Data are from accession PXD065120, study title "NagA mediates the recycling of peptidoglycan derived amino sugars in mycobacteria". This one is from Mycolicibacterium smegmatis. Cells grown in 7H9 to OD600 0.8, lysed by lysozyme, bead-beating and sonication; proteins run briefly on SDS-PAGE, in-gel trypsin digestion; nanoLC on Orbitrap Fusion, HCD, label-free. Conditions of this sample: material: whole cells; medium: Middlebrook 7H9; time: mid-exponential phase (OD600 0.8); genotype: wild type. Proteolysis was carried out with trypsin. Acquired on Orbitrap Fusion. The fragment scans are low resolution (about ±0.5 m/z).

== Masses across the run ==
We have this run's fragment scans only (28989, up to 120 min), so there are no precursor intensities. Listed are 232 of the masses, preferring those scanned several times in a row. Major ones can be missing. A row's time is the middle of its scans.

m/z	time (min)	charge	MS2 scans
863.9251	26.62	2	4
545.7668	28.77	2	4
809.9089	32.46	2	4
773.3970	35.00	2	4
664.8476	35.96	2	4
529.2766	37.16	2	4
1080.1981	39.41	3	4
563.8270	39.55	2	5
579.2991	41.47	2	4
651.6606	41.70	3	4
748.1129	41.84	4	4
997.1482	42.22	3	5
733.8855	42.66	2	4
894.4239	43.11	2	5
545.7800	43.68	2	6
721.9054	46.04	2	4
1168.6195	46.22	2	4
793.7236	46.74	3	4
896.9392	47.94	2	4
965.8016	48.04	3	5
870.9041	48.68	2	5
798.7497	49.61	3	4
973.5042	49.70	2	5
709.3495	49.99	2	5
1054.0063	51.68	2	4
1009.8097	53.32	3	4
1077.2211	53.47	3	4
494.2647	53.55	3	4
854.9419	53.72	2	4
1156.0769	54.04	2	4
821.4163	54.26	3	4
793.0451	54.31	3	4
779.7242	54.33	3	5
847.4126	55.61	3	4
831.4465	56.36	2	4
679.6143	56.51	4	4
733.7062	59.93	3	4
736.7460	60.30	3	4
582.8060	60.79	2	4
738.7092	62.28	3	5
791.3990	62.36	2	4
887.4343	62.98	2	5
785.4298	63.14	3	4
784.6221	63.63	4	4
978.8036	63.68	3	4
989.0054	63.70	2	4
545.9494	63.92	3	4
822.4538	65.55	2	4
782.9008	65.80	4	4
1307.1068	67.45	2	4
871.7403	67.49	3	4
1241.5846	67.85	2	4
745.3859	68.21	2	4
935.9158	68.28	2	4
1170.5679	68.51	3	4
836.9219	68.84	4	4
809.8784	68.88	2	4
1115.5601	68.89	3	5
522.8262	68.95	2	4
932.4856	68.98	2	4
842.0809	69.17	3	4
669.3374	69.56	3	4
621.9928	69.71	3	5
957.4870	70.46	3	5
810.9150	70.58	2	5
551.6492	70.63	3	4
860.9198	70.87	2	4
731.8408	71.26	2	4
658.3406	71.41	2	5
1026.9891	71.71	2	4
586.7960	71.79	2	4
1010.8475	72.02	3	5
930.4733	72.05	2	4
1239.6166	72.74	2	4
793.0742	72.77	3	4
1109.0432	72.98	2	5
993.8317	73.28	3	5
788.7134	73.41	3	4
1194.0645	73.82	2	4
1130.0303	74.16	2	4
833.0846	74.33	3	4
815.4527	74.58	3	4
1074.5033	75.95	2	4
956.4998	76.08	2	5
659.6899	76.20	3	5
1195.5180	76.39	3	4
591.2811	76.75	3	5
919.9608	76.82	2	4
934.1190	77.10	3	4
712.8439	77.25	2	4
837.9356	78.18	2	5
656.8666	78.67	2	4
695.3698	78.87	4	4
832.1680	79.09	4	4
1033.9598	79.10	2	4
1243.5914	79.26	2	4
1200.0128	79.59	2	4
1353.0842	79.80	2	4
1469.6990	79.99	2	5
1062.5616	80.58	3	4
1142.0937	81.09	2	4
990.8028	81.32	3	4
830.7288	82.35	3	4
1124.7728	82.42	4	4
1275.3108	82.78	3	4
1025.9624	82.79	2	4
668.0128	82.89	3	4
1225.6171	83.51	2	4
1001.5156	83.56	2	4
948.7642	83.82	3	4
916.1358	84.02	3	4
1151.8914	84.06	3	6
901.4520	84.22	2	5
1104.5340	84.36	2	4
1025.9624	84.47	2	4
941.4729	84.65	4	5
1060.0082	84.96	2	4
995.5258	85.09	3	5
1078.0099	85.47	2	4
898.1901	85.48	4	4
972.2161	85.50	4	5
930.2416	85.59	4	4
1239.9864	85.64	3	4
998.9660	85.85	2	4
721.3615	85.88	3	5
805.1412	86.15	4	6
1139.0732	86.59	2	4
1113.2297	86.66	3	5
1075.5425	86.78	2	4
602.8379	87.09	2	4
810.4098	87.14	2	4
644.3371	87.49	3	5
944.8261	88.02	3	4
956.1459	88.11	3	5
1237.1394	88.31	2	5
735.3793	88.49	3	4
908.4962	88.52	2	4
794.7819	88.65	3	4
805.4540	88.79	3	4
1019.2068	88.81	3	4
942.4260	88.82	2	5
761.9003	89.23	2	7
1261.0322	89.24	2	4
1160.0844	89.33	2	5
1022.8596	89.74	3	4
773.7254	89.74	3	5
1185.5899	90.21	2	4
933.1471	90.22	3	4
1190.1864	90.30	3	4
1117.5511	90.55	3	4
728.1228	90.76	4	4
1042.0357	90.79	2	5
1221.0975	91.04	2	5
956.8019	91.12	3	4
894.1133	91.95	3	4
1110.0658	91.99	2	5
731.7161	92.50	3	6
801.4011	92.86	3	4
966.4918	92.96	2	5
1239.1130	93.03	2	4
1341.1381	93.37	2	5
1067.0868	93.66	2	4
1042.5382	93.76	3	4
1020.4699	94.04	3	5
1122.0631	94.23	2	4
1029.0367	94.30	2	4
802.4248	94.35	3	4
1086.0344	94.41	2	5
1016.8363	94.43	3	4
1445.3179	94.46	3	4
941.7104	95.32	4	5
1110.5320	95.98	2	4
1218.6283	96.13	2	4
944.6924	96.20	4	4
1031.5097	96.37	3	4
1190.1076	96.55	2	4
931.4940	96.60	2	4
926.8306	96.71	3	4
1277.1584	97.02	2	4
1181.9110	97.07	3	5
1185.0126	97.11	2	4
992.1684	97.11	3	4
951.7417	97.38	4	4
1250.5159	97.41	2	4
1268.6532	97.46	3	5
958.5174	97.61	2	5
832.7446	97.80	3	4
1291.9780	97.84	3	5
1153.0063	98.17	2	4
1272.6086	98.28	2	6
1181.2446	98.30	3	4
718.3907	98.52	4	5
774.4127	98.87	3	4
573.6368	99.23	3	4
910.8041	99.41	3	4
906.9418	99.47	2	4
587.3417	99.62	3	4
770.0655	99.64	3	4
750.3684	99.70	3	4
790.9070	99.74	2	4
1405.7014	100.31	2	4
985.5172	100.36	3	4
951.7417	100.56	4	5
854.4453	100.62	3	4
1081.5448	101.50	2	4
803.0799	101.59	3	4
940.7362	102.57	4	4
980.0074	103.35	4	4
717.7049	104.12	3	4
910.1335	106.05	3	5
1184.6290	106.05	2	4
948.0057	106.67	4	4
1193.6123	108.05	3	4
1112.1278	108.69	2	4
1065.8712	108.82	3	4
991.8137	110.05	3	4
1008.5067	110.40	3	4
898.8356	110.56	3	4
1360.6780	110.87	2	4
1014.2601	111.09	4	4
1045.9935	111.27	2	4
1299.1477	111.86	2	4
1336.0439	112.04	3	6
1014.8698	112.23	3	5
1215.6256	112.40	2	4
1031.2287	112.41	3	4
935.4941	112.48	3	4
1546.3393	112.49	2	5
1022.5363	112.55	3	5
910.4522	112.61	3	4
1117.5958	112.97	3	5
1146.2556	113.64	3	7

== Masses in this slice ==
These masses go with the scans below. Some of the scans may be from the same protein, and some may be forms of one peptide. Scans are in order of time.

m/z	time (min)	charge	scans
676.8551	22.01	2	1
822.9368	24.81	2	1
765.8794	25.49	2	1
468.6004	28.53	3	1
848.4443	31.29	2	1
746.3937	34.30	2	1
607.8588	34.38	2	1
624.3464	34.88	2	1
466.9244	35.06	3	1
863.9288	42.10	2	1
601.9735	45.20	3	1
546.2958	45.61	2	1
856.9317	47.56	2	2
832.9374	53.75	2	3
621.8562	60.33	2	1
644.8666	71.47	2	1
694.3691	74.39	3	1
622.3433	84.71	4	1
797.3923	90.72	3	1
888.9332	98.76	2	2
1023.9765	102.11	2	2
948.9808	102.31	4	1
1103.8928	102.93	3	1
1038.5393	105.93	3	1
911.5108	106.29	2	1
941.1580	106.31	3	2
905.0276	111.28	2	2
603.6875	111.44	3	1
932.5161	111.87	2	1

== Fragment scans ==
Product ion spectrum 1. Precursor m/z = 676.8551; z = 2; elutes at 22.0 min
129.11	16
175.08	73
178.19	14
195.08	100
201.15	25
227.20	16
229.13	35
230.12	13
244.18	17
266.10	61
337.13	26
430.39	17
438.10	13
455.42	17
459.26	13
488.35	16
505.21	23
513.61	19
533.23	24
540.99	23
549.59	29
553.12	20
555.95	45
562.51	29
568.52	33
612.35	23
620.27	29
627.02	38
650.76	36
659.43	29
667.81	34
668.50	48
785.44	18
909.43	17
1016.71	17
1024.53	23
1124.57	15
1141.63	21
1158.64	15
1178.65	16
Sequence: GHAATIENEVRR
Conf.: secure, 99%
Runners-up: none close
From: Cytochrome P450 51 (MSMEG_5863, A0R4K2)
Marked peaks: {"y1": 175.08, "y3": 430.39, "y8": 1016.71, "y10": 1158.64, "b2": 195.08, "b3": 266.10, "b4": 337.13, "b5": 438.10, "b11": 1178.65, "y6-NH3": 785.44, "y10-NH3": 1141.63, "b6-H2O": 533.23, "parent-H2O 2+": 667.81}

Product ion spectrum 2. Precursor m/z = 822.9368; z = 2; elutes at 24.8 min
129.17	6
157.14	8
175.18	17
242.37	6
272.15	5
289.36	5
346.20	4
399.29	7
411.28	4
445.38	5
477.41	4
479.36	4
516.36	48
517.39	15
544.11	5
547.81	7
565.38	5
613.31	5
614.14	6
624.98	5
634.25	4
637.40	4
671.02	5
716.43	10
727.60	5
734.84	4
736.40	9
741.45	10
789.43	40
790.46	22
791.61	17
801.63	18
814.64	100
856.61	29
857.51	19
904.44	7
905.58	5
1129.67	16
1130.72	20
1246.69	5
Sequence: RIETLKDGTDAVGNR
Conf.: secure, 99%
Runners-up: none close
From: Protein RecA (recA, Q59560)
Marked peaks: {"y1": 175.18, "y2": 289.36, "y3": 346.20, "y4": 445.38, "y5": 516.36, "y8": 789.43, "y9": 904.44, "y12": 1246.69, "b3": 399.29, "b6": 741.45, "b7": 856.61, "b10": 1129.67, "y1-H2O": 157.14, "y2-NH3": 272.15, "a1": 129.17, "a2": 242.37, "y5 iso1": 517.39, "y8 iso1": 790.46, "b7 iso1": 857.51, "y9 iso1": 905.58}

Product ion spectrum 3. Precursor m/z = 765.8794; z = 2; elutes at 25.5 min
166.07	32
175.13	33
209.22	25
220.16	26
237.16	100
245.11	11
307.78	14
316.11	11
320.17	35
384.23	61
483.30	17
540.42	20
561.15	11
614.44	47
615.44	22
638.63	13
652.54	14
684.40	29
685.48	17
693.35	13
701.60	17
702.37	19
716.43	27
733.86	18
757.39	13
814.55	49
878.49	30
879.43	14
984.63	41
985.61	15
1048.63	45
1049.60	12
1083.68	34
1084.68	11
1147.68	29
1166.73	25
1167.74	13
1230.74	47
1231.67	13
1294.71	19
Sequence: VHM(ox)VGIGGAGM(ox)SGVAR
Conf.: secure, 99%
Runners-up: none close
From: UDP-N-acetylmuramate--L-alanine ligase (murC, A0R015)
Marked peaks: {"y1": 175.13, "y7": 693.35, "y10": 878.49, "y12": 1048.63, "y13": 1147.68, "y14": 1294.71, "y15 2+": 716.43, "b2": 237.16, "b3": 384.23, "b4": 483.30, "b5": 540.42, "b2-NH3": 220.16, "a2": 209.22, "y10 iso1": 879.43, "y12 iso1": 1049.60}

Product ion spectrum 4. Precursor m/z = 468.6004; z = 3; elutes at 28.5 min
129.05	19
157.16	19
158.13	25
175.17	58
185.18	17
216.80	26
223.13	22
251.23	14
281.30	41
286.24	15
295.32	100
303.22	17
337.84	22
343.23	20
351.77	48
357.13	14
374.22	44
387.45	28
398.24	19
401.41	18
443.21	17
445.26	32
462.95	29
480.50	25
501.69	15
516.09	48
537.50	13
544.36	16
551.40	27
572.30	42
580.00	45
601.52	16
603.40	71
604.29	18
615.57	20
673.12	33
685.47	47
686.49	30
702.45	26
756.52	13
Sequence: RRFELVGTAAGAR
Conf.: secure, 99%
Runners-up: none close
From: UDP-N-acetylmuramate--L-alanine ligase (murC, A0R015)
Marked peaks: {"y1": 175.17, "y3": 303.22, "y4": 374.22, "y5": 445.26, "y5 2+": 223.13, "y7": 603.40, "b4 2+": 295.32, "b6 2+": 401.41, "b8 2+": 480.50, "b9 2+": 516.09, "b10 2+": 551.40, "b11 2+": 580.00, "y1-NH3": 158.13, "y11-H2O 2+": 537.50, "b4-NH3": 572.30, "b5-NH3": 685.47, "y1-H2O or b2 2+": 157.16, "y8 2+ or b5 2+": 351.77, "b12 2+ or y12-H2O 2+": 615.57, "y8 or b5": 702.45, "parent-H2O 3+": 462.95, "y7 iso1": 604.29}

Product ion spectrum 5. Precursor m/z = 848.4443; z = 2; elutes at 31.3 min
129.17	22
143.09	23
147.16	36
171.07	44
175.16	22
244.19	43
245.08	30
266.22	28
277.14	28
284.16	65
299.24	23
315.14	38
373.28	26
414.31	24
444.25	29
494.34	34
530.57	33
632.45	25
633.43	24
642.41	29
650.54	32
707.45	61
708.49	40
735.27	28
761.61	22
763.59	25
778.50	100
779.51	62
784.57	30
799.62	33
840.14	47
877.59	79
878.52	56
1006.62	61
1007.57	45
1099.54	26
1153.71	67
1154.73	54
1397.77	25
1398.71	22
Sequence: VAQDEFEVAGRPIHK
Conf.: secure, 99%
Runners-up: none close
From: Cytochrome P450 51 (MSMEG_5863, A0R4K2)
Marked peaks: {"y1": 147.16, "y2": 284.16, "y4": 494.34, "y5": 650.54, "y6": 707.45, "y7": 778.50, "y8": 877.59, "y9": 1006.62, "y10": 1153.71, "y12": 1397.77, "y13 2+": 763.59, "b2": 171.07, "b3": 299.24, "b4": 414.31, "y1-H2O": 129.17, "y2-H2O": 266.22, "y5-H2O": 632.45, "a2": 143.09, "y7 iso1": 779.51, "y8 iso1": 878.52, "y9 iso1": 1007.57, "y10 iso1": 1154.73, "y12 iso1": 1398.71}

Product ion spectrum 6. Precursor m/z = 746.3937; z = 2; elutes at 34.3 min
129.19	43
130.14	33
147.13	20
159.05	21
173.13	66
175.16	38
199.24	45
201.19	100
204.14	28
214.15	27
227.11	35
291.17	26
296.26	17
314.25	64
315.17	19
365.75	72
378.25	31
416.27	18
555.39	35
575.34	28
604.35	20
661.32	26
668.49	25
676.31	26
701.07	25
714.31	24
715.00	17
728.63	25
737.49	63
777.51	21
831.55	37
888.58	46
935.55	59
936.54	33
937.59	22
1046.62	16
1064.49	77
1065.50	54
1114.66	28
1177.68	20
Sequence: GRVIEIYGPESSGK
Conf.: secure, 99%
Runners-up: none close
From: Protein RecA (recA, Q59560)
Marked peaks: {"y1": 147.13, "y2": 204.14, "y3": 291.17, "y4": 378.25, "y6": 604.35, "y7": 661.32, "b2": 214.15, "b5": 555.39, "b6": 668.49, "b7": 831.55, "b7 2+": 416.27, "b8": 888.58, "b10": 1114.66, "y1-H2O": 129.19, "b3-NH3": 296.26, "parent-H2O 2+": 737.49}

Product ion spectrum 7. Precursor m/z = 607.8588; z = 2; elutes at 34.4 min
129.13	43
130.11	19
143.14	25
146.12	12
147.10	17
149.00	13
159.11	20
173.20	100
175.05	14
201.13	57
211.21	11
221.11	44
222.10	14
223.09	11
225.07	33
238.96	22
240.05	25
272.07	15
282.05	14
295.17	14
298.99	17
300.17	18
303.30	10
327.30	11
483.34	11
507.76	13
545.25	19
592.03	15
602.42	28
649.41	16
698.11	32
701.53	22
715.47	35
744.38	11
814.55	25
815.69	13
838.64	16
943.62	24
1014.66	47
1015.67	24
Sequence: TVAEVLAVERK
Conf.: secure, 99%
Runners-up: none close
From: NUDIX hydrolase (MSMEI_1017, I7FIX8)
Marked peaks: {"y1": 147.10, "y2": 303.30, "y5": 602.42, "y6": 715.47, "y7": 814.55, "y8": 943.62, "y9": 1014.66, "y9 2+": 507.76, "b2": 201.13, "b3": 272.07, "y1-H2O": 129.13, "a2": 173.20, "y7 iso1": 815.69, "y9 iso1": 1015.67}

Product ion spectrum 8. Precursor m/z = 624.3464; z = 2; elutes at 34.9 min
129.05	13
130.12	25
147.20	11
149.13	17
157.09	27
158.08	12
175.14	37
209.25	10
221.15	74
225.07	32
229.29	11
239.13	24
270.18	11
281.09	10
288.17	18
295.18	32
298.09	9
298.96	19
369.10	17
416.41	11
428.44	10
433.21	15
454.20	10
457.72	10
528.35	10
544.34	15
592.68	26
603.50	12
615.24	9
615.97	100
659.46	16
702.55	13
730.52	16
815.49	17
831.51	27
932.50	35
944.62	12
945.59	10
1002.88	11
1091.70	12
Sequence: RFELVGTAAGAR
Conf.: secure, 99%
Runners-up: none close
From: UDP-N-acetylmuramate--L-alanine ligase (murC, A0R015)
Marked peaks: {"y1": 175.14, "y7": 603.50, "y9": 815.49, "y10": 944.62, "y11": 1091.70, "b3": 433.21, "b10": 1002.88, "y1-H2O": 157.09, "y2-NH3": 229.29, "b3-NH3": 416.41, "a1": 129.05, "b4-H2O or y6-H2O": 528.35, "y8 or b6": 702.55}

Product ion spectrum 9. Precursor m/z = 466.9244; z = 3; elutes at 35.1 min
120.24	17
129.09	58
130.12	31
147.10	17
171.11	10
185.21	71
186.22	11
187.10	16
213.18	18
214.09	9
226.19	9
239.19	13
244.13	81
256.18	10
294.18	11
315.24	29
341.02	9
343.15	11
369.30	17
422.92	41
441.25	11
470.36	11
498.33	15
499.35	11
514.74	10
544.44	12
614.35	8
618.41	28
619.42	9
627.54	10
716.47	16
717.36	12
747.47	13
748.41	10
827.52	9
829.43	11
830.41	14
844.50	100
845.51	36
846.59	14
Sequence: IVAGDVPESLRDK
Conf.: probable, 90%
Runners-up: none close
From: Chaperone protein ClpB (clpB, I7G296)
Marked peaks: {"y1": 147.10, "y5": 618.41, "y6": 747.47, "y7": 844.50, "y7 2+": 422.92, "y8 3+": 315.24, "b2": 213.18, "y1-H2O": 129.09, "a2": 185.21, "a3": 256.18, "y2-H2O or y6-H2O 3+": 244.13, "y5 iso1": 619.42, "y7 iso1": 845.51}

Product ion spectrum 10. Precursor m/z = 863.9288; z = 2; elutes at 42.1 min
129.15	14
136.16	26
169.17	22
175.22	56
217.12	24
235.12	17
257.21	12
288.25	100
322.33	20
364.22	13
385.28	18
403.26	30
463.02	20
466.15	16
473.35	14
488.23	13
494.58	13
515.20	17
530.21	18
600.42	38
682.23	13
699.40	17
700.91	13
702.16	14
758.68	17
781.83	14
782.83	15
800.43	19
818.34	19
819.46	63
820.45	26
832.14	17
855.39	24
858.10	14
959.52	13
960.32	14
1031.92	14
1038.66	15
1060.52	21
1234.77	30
Sequence: LMTGYTTLM(ox)VTGTHGK
Conf.: probable, 90%
Runners-up: none close
From: UDP-N-acetylmuramate--L-alanine ligase (murC, A0R015)
Marked peaks: {"y6": 600.42, "y7": 699.40, "y9": 959.52, "y10": 1060.52, "b4": 403.26, "y1-H2O": 129.15, "b4-H2O": 385.28, "a2": 217.12, "imm(Y)": 136.16}

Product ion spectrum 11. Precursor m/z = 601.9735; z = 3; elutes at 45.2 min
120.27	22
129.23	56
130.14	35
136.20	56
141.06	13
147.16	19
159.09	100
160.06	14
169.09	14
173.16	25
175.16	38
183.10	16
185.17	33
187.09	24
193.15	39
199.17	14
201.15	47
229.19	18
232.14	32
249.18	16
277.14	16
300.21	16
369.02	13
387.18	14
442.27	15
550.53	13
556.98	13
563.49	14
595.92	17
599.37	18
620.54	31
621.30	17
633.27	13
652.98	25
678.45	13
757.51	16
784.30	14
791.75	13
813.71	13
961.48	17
Sequence: EGSLIDM(ox)GVEHGFIRK
Conf.: probable, 90%
Runners-up: none close
From: Protein RecA (recA, Q59560)
Marked peaks: {"y1": 147.16, "y4": 563.49, "y5": 620.54, "y6": 757.51, "y11 2+": 652.98, "b2": 187.09, "b4": 387.18, "y1-H2O": 129.23, "b2-H2O": 169.09, "a2": 159.09, "imm(F)": 120.27}

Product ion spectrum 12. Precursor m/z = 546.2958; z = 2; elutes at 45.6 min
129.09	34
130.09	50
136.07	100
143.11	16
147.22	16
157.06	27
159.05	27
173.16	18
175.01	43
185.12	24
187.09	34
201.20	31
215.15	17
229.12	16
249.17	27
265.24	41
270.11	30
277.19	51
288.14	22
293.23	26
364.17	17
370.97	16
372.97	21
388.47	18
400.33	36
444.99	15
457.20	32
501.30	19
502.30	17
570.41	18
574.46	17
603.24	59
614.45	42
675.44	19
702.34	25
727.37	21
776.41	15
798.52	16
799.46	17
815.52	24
Relative to scan 8, the neutral mass is about 156.10 Da lighter. Recurring here: that scan's y1, y7 and y9. Shifted by that mass: scan 8's b3 to 277.19 (b2 here).
Sequence: FELVGTAAGAR
Conf.: secure, 99%
Runners-up: none close
From: UDP-N-acetylmuramate--L-alanine ligase (murC, A0R015)
Marked peaks: {"y1": 175.01, "y5": 444.99, "y7": 603.24, "y8": 702.34, "y9": 815.52, "b2": 277.19, "y1-H2O": 157.06, "y2-NH3": 229.12, "a2": 249.17}

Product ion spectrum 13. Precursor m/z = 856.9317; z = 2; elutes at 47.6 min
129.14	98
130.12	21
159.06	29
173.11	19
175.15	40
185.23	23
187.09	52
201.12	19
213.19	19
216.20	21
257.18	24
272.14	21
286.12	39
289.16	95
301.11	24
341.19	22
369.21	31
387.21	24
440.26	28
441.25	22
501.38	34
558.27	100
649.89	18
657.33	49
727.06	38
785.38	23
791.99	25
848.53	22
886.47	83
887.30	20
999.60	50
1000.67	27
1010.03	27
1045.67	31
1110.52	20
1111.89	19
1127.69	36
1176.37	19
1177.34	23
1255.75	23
Sequence: DAVTAQQITQVGPDNR
Conf.: secure, 99%
Runners-up: none close
From: Acetyl-CoA acetyltransferase (MSMEI_3524, I7G375)
Marked peaks: {"y1": 175.15, "y2": 289.16, "y4": 501.38, "y5": 558.27, "y6": 657.33, "y7": 785.38, "y8": 886.47, "y9": 999.60, "y10": 1127.69, "y11": 1255.75, "b2": 187.09, "b3": 286.12, "b4": 387.21, "y2-NH3": 272.14, "y10-NH3": 1110.52, "b4-H2O": 369.21, "b5-H2O": 440.26, "a2": 159.06, "y8 iso1": 887.30, "y9 iso1": 1000.67}

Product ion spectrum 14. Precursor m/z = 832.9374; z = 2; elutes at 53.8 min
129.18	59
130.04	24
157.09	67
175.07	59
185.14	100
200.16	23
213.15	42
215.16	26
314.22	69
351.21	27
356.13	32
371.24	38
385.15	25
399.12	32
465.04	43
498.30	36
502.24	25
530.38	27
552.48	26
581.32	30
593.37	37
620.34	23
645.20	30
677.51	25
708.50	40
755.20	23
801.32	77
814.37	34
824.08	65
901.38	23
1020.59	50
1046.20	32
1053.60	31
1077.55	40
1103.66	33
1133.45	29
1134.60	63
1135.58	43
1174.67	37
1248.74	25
Sequence: ALELAM(ox)AQIDKNFGK
Conf.: secure, 99%
Runners-up: none close
From: Protein RecA (recA, Q59560)
Marked peaks: {"y3": 351.21, "y5": 593.37, "y6": 708.50, "y9": 1020.59, "b2": 185.14, "b3": 314.22, "b5": 498.30, "b6": 645.20, "y1-H2O": 129.18, "a2": 157.09, "y9-H2O 2+ or y9-NH3 2+": 502.24, "parent-H2O 2+": 824.08}

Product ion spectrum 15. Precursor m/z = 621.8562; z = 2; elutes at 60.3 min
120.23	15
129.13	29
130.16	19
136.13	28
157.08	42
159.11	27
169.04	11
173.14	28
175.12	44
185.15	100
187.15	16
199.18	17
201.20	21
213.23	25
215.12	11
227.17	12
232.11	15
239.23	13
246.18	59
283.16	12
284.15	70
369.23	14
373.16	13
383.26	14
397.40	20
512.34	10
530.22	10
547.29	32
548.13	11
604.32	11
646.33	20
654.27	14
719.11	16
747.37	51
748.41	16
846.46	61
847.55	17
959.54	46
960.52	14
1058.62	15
Sequence: ALVIVTVGEDAR
Conf.: secure, 99%
Runners-up: none close
From: NAD(P)H dehydrogenase (Quinone) (MSMEI_0277, I7FCX0)
Marked peaks: {"y1": 175.12, "y2": 246.18, "y5": 547.29, "y6": 646.33, "y7": 747.37, "y8": 846.46, "y9": 959.54, "y10": 1058.62, "b2": 185.15, "b3": 284.15, "b4": 397.40, "y5-NH3": 530.22, "a2": 157.08, "a4": 369.23, "y5 iso1": 548.13, "y7 iso1": 748.41, "y8 iso1": 847.55, "y9 iso1": 960.52}

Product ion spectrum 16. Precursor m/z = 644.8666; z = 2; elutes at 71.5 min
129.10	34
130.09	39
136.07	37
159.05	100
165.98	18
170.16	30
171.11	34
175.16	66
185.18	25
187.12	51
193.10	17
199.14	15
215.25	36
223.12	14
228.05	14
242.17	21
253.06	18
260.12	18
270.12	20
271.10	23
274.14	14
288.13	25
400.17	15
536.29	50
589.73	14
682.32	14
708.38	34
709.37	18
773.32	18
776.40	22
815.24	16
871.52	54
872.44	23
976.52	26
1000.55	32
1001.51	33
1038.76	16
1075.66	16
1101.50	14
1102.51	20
Sequence: VSWTLVSAGQLK
Conf.: uncertain, 50%
Runners-up: VSTWLVSAGQLK - uncertain, 40%
From: Cyclase/dehydrase (MSMEI_5584, I7GFP2), if the peptide is right
Marked peaks, taking the likeliest candidate: {"y2": 260.12, "y8": 815.24, "y10": 1102.51, "b2": 187.12, "b7": 773.32, "y1-H2O": 129.10, "y2-H2O": 242.17}

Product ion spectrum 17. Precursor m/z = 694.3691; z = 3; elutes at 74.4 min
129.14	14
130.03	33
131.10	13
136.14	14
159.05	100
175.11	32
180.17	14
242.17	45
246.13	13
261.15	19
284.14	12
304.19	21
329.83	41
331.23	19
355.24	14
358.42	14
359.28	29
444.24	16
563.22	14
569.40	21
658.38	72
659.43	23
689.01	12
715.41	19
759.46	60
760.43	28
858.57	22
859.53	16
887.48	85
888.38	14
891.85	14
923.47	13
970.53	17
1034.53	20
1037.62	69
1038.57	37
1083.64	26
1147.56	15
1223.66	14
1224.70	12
Sequence: ADLLRPWANWVTPKEER
Conf.: secure, 99%
Runners-up: none close
From: NUDIX hydrolase (MSMEI_1017, I7FIX8)
Marked peaks: {"y1": 175.11, "y2": 304.19, "y5": 658.38, "y5 2+": 329.83, "y6": 759.46, "y7": 858.57, "y14 2+": 891.85, "b5": 569.40, "b8": 923.47, "b9": 1037.62, "b10": 1223.66, "imm(W)": 159.05, "y5 iso1": 659.43, "y6 iso1": 760.43, "b9 iso1": 1038.57, "b10 iso1": 1224.70}

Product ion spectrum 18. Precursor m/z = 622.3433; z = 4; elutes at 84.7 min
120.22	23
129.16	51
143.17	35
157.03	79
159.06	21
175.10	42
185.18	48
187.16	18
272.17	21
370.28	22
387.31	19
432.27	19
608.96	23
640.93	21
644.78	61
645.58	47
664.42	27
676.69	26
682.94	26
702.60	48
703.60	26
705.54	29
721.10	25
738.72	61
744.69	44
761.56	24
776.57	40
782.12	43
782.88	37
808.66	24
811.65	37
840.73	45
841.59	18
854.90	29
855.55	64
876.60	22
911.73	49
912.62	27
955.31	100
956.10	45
Sequence: AALANHSLSFADFLRDEKLVLR
Conf.: secure, 99%
Runners-up: none close
From: NUDIX hydrolase (MSMEI_1017, I7FIX8)
Marked peaks: {"y1": 175.10, "y3": 387.31, "y11 2+": 702.60, "y13 2+": 811.65, "y14 2+": 854.90, "y15 2+": 911.73, "y16 2+": 955.31, "y17 3+": 682.94, "y19 3+": 744.69, "y20 3+": 782.12, "b2": 143.17, "y1-H2O": 157.03, "y3-NH3": 370.28, "b13-H2O 2+": 664.42, "b14-H2O 2+ or y18 3+": 721.10, "imm(F)": 120.22}

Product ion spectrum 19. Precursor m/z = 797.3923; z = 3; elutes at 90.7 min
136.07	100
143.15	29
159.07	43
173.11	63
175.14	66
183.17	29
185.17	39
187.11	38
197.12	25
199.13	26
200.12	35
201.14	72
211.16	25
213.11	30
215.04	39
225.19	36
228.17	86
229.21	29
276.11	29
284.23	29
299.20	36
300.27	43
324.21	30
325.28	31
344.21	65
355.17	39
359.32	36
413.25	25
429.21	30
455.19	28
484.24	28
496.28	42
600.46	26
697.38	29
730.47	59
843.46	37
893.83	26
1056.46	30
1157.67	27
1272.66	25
Sequence: VQAELDDLYADGQEISFHALR
Conf.: probable, 90%
Runners-up: none close
From: Cytochrome P450 51 (MSMEG_5863, A0R4K2)
Marked peaks: {"y1": 175.14, "y3": 359.32, "y4": 496.28, "y6": 730.47, "y7": 843.46, "y10": 1157.67, "y11": 1272.66, "b2": 228.17, "b3": 299.20, "b2-NH3": 211.16, "a2": 200.12, "imm(Y)": 136.07}

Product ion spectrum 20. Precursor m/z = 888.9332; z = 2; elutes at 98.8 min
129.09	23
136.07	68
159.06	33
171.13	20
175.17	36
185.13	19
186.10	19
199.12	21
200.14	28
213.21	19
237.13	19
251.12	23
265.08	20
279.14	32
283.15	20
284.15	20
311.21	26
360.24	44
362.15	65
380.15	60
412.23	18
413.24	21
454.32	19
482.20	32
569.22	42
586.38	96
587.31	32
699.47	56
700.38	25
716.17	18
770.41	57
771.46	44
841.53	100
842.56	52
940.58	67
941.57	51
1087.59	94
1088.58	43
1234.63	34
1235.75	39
Sequence: YDTYFFVAALPEGQR
Conf.: secure, 99%
Runners-up: none close
From: NUDIX hydrolase (MSMEI_1017, I7FIX8)
Marked peaks: {"y1": 175.17, "y3": 360.24, "y5": 586.38, "y6": 699.47, "y7": 770.41, "y8": 841.53, "y9": 940.58, "y10": 1087.59, "y11": 1234.63, "b2": 279.14, "b3": 380.15, "y8-H2O 2+": 412.23, "b3-H2O": 362.15, "a2": 251.12, "y5 iso1": 587.31, "y6 iso1": 700.38, "y8 iso1": 842.56, "y9 iso1": 941.57, "y10 iso1": 1088.58}

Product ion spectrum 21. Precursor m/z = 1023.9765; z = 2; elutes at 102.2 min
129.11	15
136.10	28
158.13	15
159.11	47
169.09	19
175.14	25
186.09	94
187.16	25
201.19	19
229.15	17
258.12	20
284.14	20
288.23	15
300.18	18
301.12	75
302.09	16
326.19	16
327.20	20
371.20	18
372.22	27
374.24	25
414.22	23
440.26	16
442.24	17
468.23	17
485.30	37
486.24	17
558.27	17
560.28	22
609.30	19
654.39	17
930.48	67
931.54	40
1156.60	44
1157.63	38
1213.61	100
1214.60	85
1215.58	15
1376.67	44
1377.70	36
Sequence: NADIAWYGPEPSWWAQR
Conf.: secure, 99%
Runners-up: none close
From: NUDIX hydrolase (MSMEI_1017, I7FIX8)
Marked peaks: {"y1": 175.14, "y3": 374.24, "y4": 560.28, "y7": 930.48, "y9": 1156.60, "y10": 1213.61, "y11": 1376.67, "b2": 186.09, "b3": 301.12, "b4": 414.22, "b5": 485.30, "b2-NH3": 169.09, "b3-NH3": 284.14, "b5-NH3": 468.23, "b6-NH3": 654.39, "a2 or y1-NH3": 158.13, "imm(Y)": 136.10, "imm(W)": 159.11, "y7 iso1": 931.54, "y9 iso1": 1157.63, "y11 iso1": 1377.70}

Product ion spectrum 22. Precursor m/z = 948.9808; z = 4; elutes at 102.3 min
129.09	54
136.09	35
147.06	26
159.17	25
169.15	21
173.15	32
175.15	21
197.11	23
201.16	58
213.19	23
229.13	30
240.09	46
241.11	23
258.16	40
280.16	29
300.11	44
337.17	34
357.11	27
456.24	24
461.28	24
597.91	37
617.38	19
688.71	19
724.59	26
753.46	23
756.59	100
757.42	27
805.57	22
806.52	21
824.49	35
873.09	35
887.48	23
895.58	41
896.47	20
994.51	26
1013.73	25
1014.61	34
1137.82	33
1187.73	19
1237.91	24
Sequence: EQPMAGVSGATVADHVTAPVTYVPDFSAVAAHVASIAR
Conf.: uncertain, 60%
Runners-up: none close
From: UDP-N-acetylmuramate--L-alanine ligase (murC, A0R015), if the peptide is right
Marked peaks: {"y1": 175.15, "y7": 753.46, "y8": 824.49, "y9": 895.58, "y10": 994.51, "y15 2+": 756.59, "y17 2+": 887.48, "b2": 258.16, "y2-NH3": 229.13, "b2-H2O": 240.09, "b3-H2O": 337.17, "imm(Y)": 136.09, "y9 iso1": 896.47}

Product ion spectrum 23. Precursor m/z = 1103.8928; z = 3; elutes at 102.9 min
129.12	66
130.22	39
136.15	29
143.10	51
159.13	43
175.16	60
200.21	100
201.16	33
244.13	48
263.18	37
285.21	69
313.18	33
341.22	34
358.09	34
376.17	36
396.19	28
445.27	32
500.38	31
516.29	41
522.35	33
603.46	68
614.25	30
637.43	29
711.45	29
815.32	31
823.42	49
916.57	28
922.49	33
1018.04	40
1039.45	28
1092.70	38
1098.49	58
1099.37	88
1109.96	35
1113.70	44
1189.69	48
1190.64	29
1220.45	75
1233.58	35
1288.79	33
Sequence: AAGLTDDQVIEYTWSENKVSWTLVSAGQLK
Conf.: probable, 90%
Runners-up: none close
From: Cyclase/dehydrase (MSMEI_5584, I7GFP2)
Marked peaks: {"y4": 445.27, "y5": 516.29, "y6": 603.46, "y8": 815.32, "y9": 916.57, "y11": 1189.69, "y12": 1288.79, "y18 2+": 1018.04, "y19 2+": 1099.37, "y21 2+": 1220.45, "b2": 143.10, "b3": 200.21, "b4": 313.18, "b11": 1113.70, "y1-H2O": 129.12, "b5-H2O": 396.19, "imm(Y)": 136.15, "imm(W)": 159.13, "y11 iso1": 1190.64}

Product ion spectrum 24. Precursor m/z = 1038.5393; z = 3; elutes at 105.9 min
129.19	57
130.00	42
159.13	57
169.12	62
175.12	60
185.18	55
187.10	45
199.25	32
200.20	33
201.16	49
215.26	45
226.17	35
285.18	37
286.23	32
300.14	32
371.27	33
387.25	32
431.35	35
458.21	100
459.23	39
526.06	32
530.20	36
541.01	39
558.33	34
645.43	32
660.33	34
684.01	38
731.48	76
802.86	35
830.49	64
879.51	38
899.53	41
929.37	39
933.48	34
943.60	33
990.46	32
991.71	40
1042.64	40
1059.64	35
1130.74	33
Sequence: KLGVDTDSLLVSQPDTGEQALEIADMLVR
Conf.: probable, 90%
Runners-up: none close
From: Protein RecA (recA, Q59560)
Marked peaks: {"y1": 175.12, "y3": 387.25, "y9": 1059.64, "y10": 1130.74, "y16 2+": 879.51, "y17 2+": 943.60, "b9": 929.37, "b10": 1042.64}

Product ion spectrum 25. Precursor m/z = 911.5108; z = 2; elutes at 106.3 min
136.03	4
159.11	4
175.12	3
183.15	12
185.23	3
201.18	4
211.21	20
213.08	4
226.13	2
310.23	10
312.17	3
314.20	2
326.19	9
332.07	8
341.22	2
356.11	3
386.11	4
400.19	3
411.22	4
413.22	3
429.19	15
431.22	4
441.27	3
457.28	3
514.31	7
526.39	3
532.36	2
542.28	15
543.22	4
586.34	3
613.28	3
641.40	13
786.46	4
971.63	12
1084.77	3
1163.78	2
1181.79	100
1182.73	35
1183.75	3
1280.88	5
Sequence: TDDPLVPLPAATVMLIR
Conf.: secure, 99%
Runners-up: none close
From: NUDIX hydrolase (MSMEI_1017, I7FIX8)
Marked peaks: {"y1": 175.12, "y4": 532.36, "y9": 971.63, "y10": 1084.77, "y11": 1181.79, "y12": 1280.88, "b3": 332.07, "b4": 429.19, "b5": 542.28, "b6": 641.40, "y7-NH3": 786.46, "b3-H2O": 314.20, "b4-H2O": 411.22, "a6": 613.28, "b5 iso1": 543.22, "y11 iso1": 1182.73}

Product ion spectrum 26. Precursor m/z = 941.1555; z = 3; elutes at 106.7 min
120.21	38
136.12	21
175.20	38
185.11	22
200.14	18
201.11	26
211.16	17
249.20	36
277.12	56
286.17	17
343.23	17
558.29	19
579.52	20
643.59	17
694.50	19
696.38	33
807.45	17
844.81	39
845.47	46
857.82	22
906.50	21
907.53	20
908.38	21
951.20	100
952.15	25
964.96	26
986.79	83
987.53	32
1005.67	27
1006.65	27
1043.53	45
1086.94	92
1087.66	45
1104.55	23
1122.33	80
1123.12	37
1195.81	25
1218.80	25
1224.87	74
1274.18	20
Sequence: TATFAHEFGAALSVADQVVVLDVYAAR
Conf.: probable, 90%
Runners-up: none close
From: UDP-N-acetylmuramate--L-alanine ligase (murC, A0R015)
Marked peaks: {"y1": 175.20, "y5": 579.52, "y6": 694.50, "y7": 807.45, "y8": 906.50, "y9": 1005.67, "b4 2+": 211.16, "b22 2+": 1122.33, "b11 or y10": 1104.55, "imm(F)": 120.21, "imm(Y)": 136.12}

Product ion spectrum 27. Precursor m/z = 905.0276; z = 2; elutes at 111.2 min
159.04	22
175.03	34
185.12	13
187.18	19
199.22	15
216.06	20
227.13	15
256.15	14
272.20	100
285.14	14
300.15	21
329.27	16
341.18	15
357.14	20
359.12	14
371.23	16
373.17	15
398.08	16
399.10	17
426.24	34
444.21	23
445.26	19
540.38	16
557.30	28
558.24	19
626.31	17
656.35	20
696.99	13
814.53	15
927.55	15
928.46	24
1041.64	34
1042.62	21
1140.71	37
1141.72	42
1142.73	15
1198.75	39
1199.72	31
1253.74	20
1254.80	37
Sequence: SGALDIIVIDSVAALVPR
Conf.: secure, 99%
Runners-up: none close
From: Protein RecA (recA, Q59560)
Marked peaks: {"y1": 175.03, "y2": 272.20, "y3": 371.23, "y6": 626.31, "y9": 927.55, "b3": 216.06, "b4": 329.27, "b5": 444.21, "b6": 557.30, "b13": 1254.80, "b5-H2O": 426.24}

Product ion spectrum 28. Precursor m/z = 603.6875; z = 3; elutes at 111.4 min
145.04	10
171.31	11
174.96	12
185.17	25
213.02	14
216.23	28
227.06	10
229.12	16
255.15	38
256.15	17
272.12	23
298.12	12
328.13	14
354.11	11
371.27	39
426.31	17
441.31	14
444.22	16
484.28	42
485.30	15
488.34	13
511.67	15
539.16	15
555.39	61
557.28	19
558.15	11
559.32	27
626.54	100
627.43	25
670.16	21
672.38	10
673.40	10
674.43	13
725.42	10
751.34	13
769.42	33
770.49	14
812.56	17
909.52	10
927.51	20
The same neutral mass as scan 27, in a different charge state and at about the same time. Shared peaks include that scan's b3, b5, b6, y2, y3, y6 and y9.
Sequence: SGALDIIVIDSVAALVPR
Conf.: secure, 99%
Runners-up: none close
From: Protein RecA (recA, Q59560)
Marked peaks: {"y2": 272.12, "y3": 371.27, "y4": 484.28, "y5": 555.39, "y6": 626.54, "y7": 725.42, "y8": 812.56, "y9": 927.51, "b2": 145.04, "b3": 216.23, "b5": 444.22, "b6": 557.28, "y2-NH3": 255.15, "y9-H2O": 909.52, "y13-H2O 2+": 674.43, "b8-H2O": 751.34, "b8 or b16 2+": 769.42, "y4 iso1": 485.30, "y6 iso1": 627.43}

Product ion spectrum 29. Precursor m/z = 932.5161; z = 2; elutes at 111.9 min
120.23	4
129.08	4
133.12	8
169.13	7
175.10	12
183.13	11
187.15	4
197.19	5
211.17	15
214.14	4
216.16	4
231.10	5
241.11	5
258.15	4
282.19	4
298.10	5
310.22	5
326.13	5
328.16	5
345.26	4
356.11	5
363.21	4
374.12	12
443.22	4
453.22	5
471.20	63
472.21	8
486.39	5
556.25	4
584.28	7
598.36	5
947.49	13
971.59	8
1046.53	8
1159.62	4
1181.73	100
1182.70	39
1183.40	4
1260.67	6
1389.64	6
Against scan 25, the neutral mass is about 42.01 Da heavier. Shared peaks include scan 25's y1, y9 and y11. Shifted by that mass: that scan's b3 to 374.12, b4 to 471.20, b5 to 584.28.
Sequence: (ac)-TDDPLVPLPAATVMLIR
Conf.: probable, 90%
Runners-up: none close
From: NUDIX hydrolase (MSMEI_1017, I7FIX8)
Marked peaks: {"y1": 175.10, "y9": 971.59, "y9 2+": 486.39, "y11": 1181.73, "b3": 374.12, "b4": 471.20, "b5": 584.28, "b2-H2O": 241.11, "b3-H2O": 356.11, "b4-H2O": 453.22, "a2": 231.10, "a4": 443.22, "a5": 556.25, "b4 iso1": 472.21, "y11 iso1": 1182.70}

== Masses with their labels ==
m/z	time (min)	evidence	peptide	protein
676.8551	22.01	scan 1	GHAATIENEVRR	Cytochrome P450 51 (A0R4K2)
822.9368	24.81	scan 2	RIETLKDGTDAVGNR	recA
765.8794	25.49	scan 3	VHM(ox)VGIGGAGM(ox)SGVAR	murC
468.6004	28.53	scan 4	RRFELVGTAAGAR	murC
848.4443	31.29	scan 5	VAQDEFEVAGRPIHK	Cytochrome P450 51 (A0R4K2)
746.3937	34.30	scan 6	GRVIEIYGPESSGK	recA
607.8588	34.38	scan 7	TVAEVLAVERK	NUDIX hydrolase (I7FIX8)
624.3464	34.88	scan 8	RFELVGTAAGAR	murC
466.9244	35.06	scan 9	IVAGDVPESLRDK	clpB
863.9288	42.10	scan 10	LMTGYTTLM(ox)VTGTHGK	murC
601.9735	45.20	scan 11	EGSLIDM(ox)GVEHGFIRK	recA
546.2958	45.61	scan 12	FELVGTAAGAR	murC
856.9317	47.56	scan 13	DAVTAQQITQVGPDNR	Acetyl-CoA acetyltransferase (I7G375)
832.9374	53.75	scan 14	ALELAM(ox)AQIDKNFGK	recA
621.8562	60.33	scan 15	ALVIVTVGEDAR	NAD(P)H dehydrogenase (Quinone) (I7FCX0)
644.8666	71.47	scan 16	VSWTLVSAGQLK (uncertain)	Cyclase/dehydrase (I7GFP2), if the peptide is right
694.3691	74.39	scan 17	ADLLRPWANWVTPKEER	NUDIX hydrolase (I7FIX8)
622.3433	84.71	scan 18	AALANHSLSFADFLRDEKLVLR	NUDIX hydrolase (I7FIX8)
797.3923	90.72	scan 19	VQAELDDLYADGQEISFHALR	Cytochrome P450 51 (A0R4K2)
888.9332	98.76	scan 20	YDTYFFVAALPEGQR	NUDIX hydrolase (I7FIX8)
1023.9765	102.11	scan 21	NADIAWYGPEPSWWAQR	NUDIX hydrolase (I7FIX8)
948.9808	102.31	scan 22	EQPMAGVSGATVADHVTAPVTYVPDFSAVAAHVASIAR (uncertain)	murC, if the peptide is right
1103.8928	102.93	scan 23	AAGLTDDQVIEYTWSENKVSWTLVSAGQLK	Cyclase/dehydrase (I7GFP2)
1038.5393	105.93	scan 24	KLGVDTDSLLVSQPDTGEQALEIADMLVR	recA
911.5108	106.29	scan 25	TDDPLVPLPAATVMLIR	NUDIX hydrolase (I7FIX8)
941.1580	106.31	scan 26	TATFAHEFGAALSVADQVVVLDVYAAR	murC
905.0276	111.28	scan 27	SGALDIIVIDSVAALVPR	recA
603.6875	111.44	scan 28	SGALDIIVIDSVAALVPR	recA
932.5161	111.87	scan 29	(ac)-TDDPLVPLPAATVMLIR	NUDIX hydrolase (I7FIX8)

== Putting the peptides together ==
- Scans 1, 5 and 19: 3 peptides of Cytochrome P450 51 (MSMEG_5863, A0R4K2). These scans cover residues 113-124, 283-303 and 328-342 of its 451 residues.
- Scans 2, 6, 11, 14, 24, 27 and 28: 6 peptides of Protein RecA (recA, Q59560). These scans cover residues 11-25, 61-74, 108-154, 229-243 and 273-288 of its 349 residues.
- Scans 3, 4, 8, 10, 12 and 26: 6 peptides of UDP-N-acetylmuramate--L-alanine ligase (murC, A0R015). These scans cover residues 13-28, 111-126, 326-338 and 380-406 of its 482 residues. Scan 22 may belong here too.
- Scans 7, 17, 18, 20, 21, 25 and 29: 6 peptides of NUDIX hydrolase (MSMEI_1017, I7FIX8). These scans cover residues 2-18, 59-75, 126-164, 168-182 and 227-237 of its 273 residues.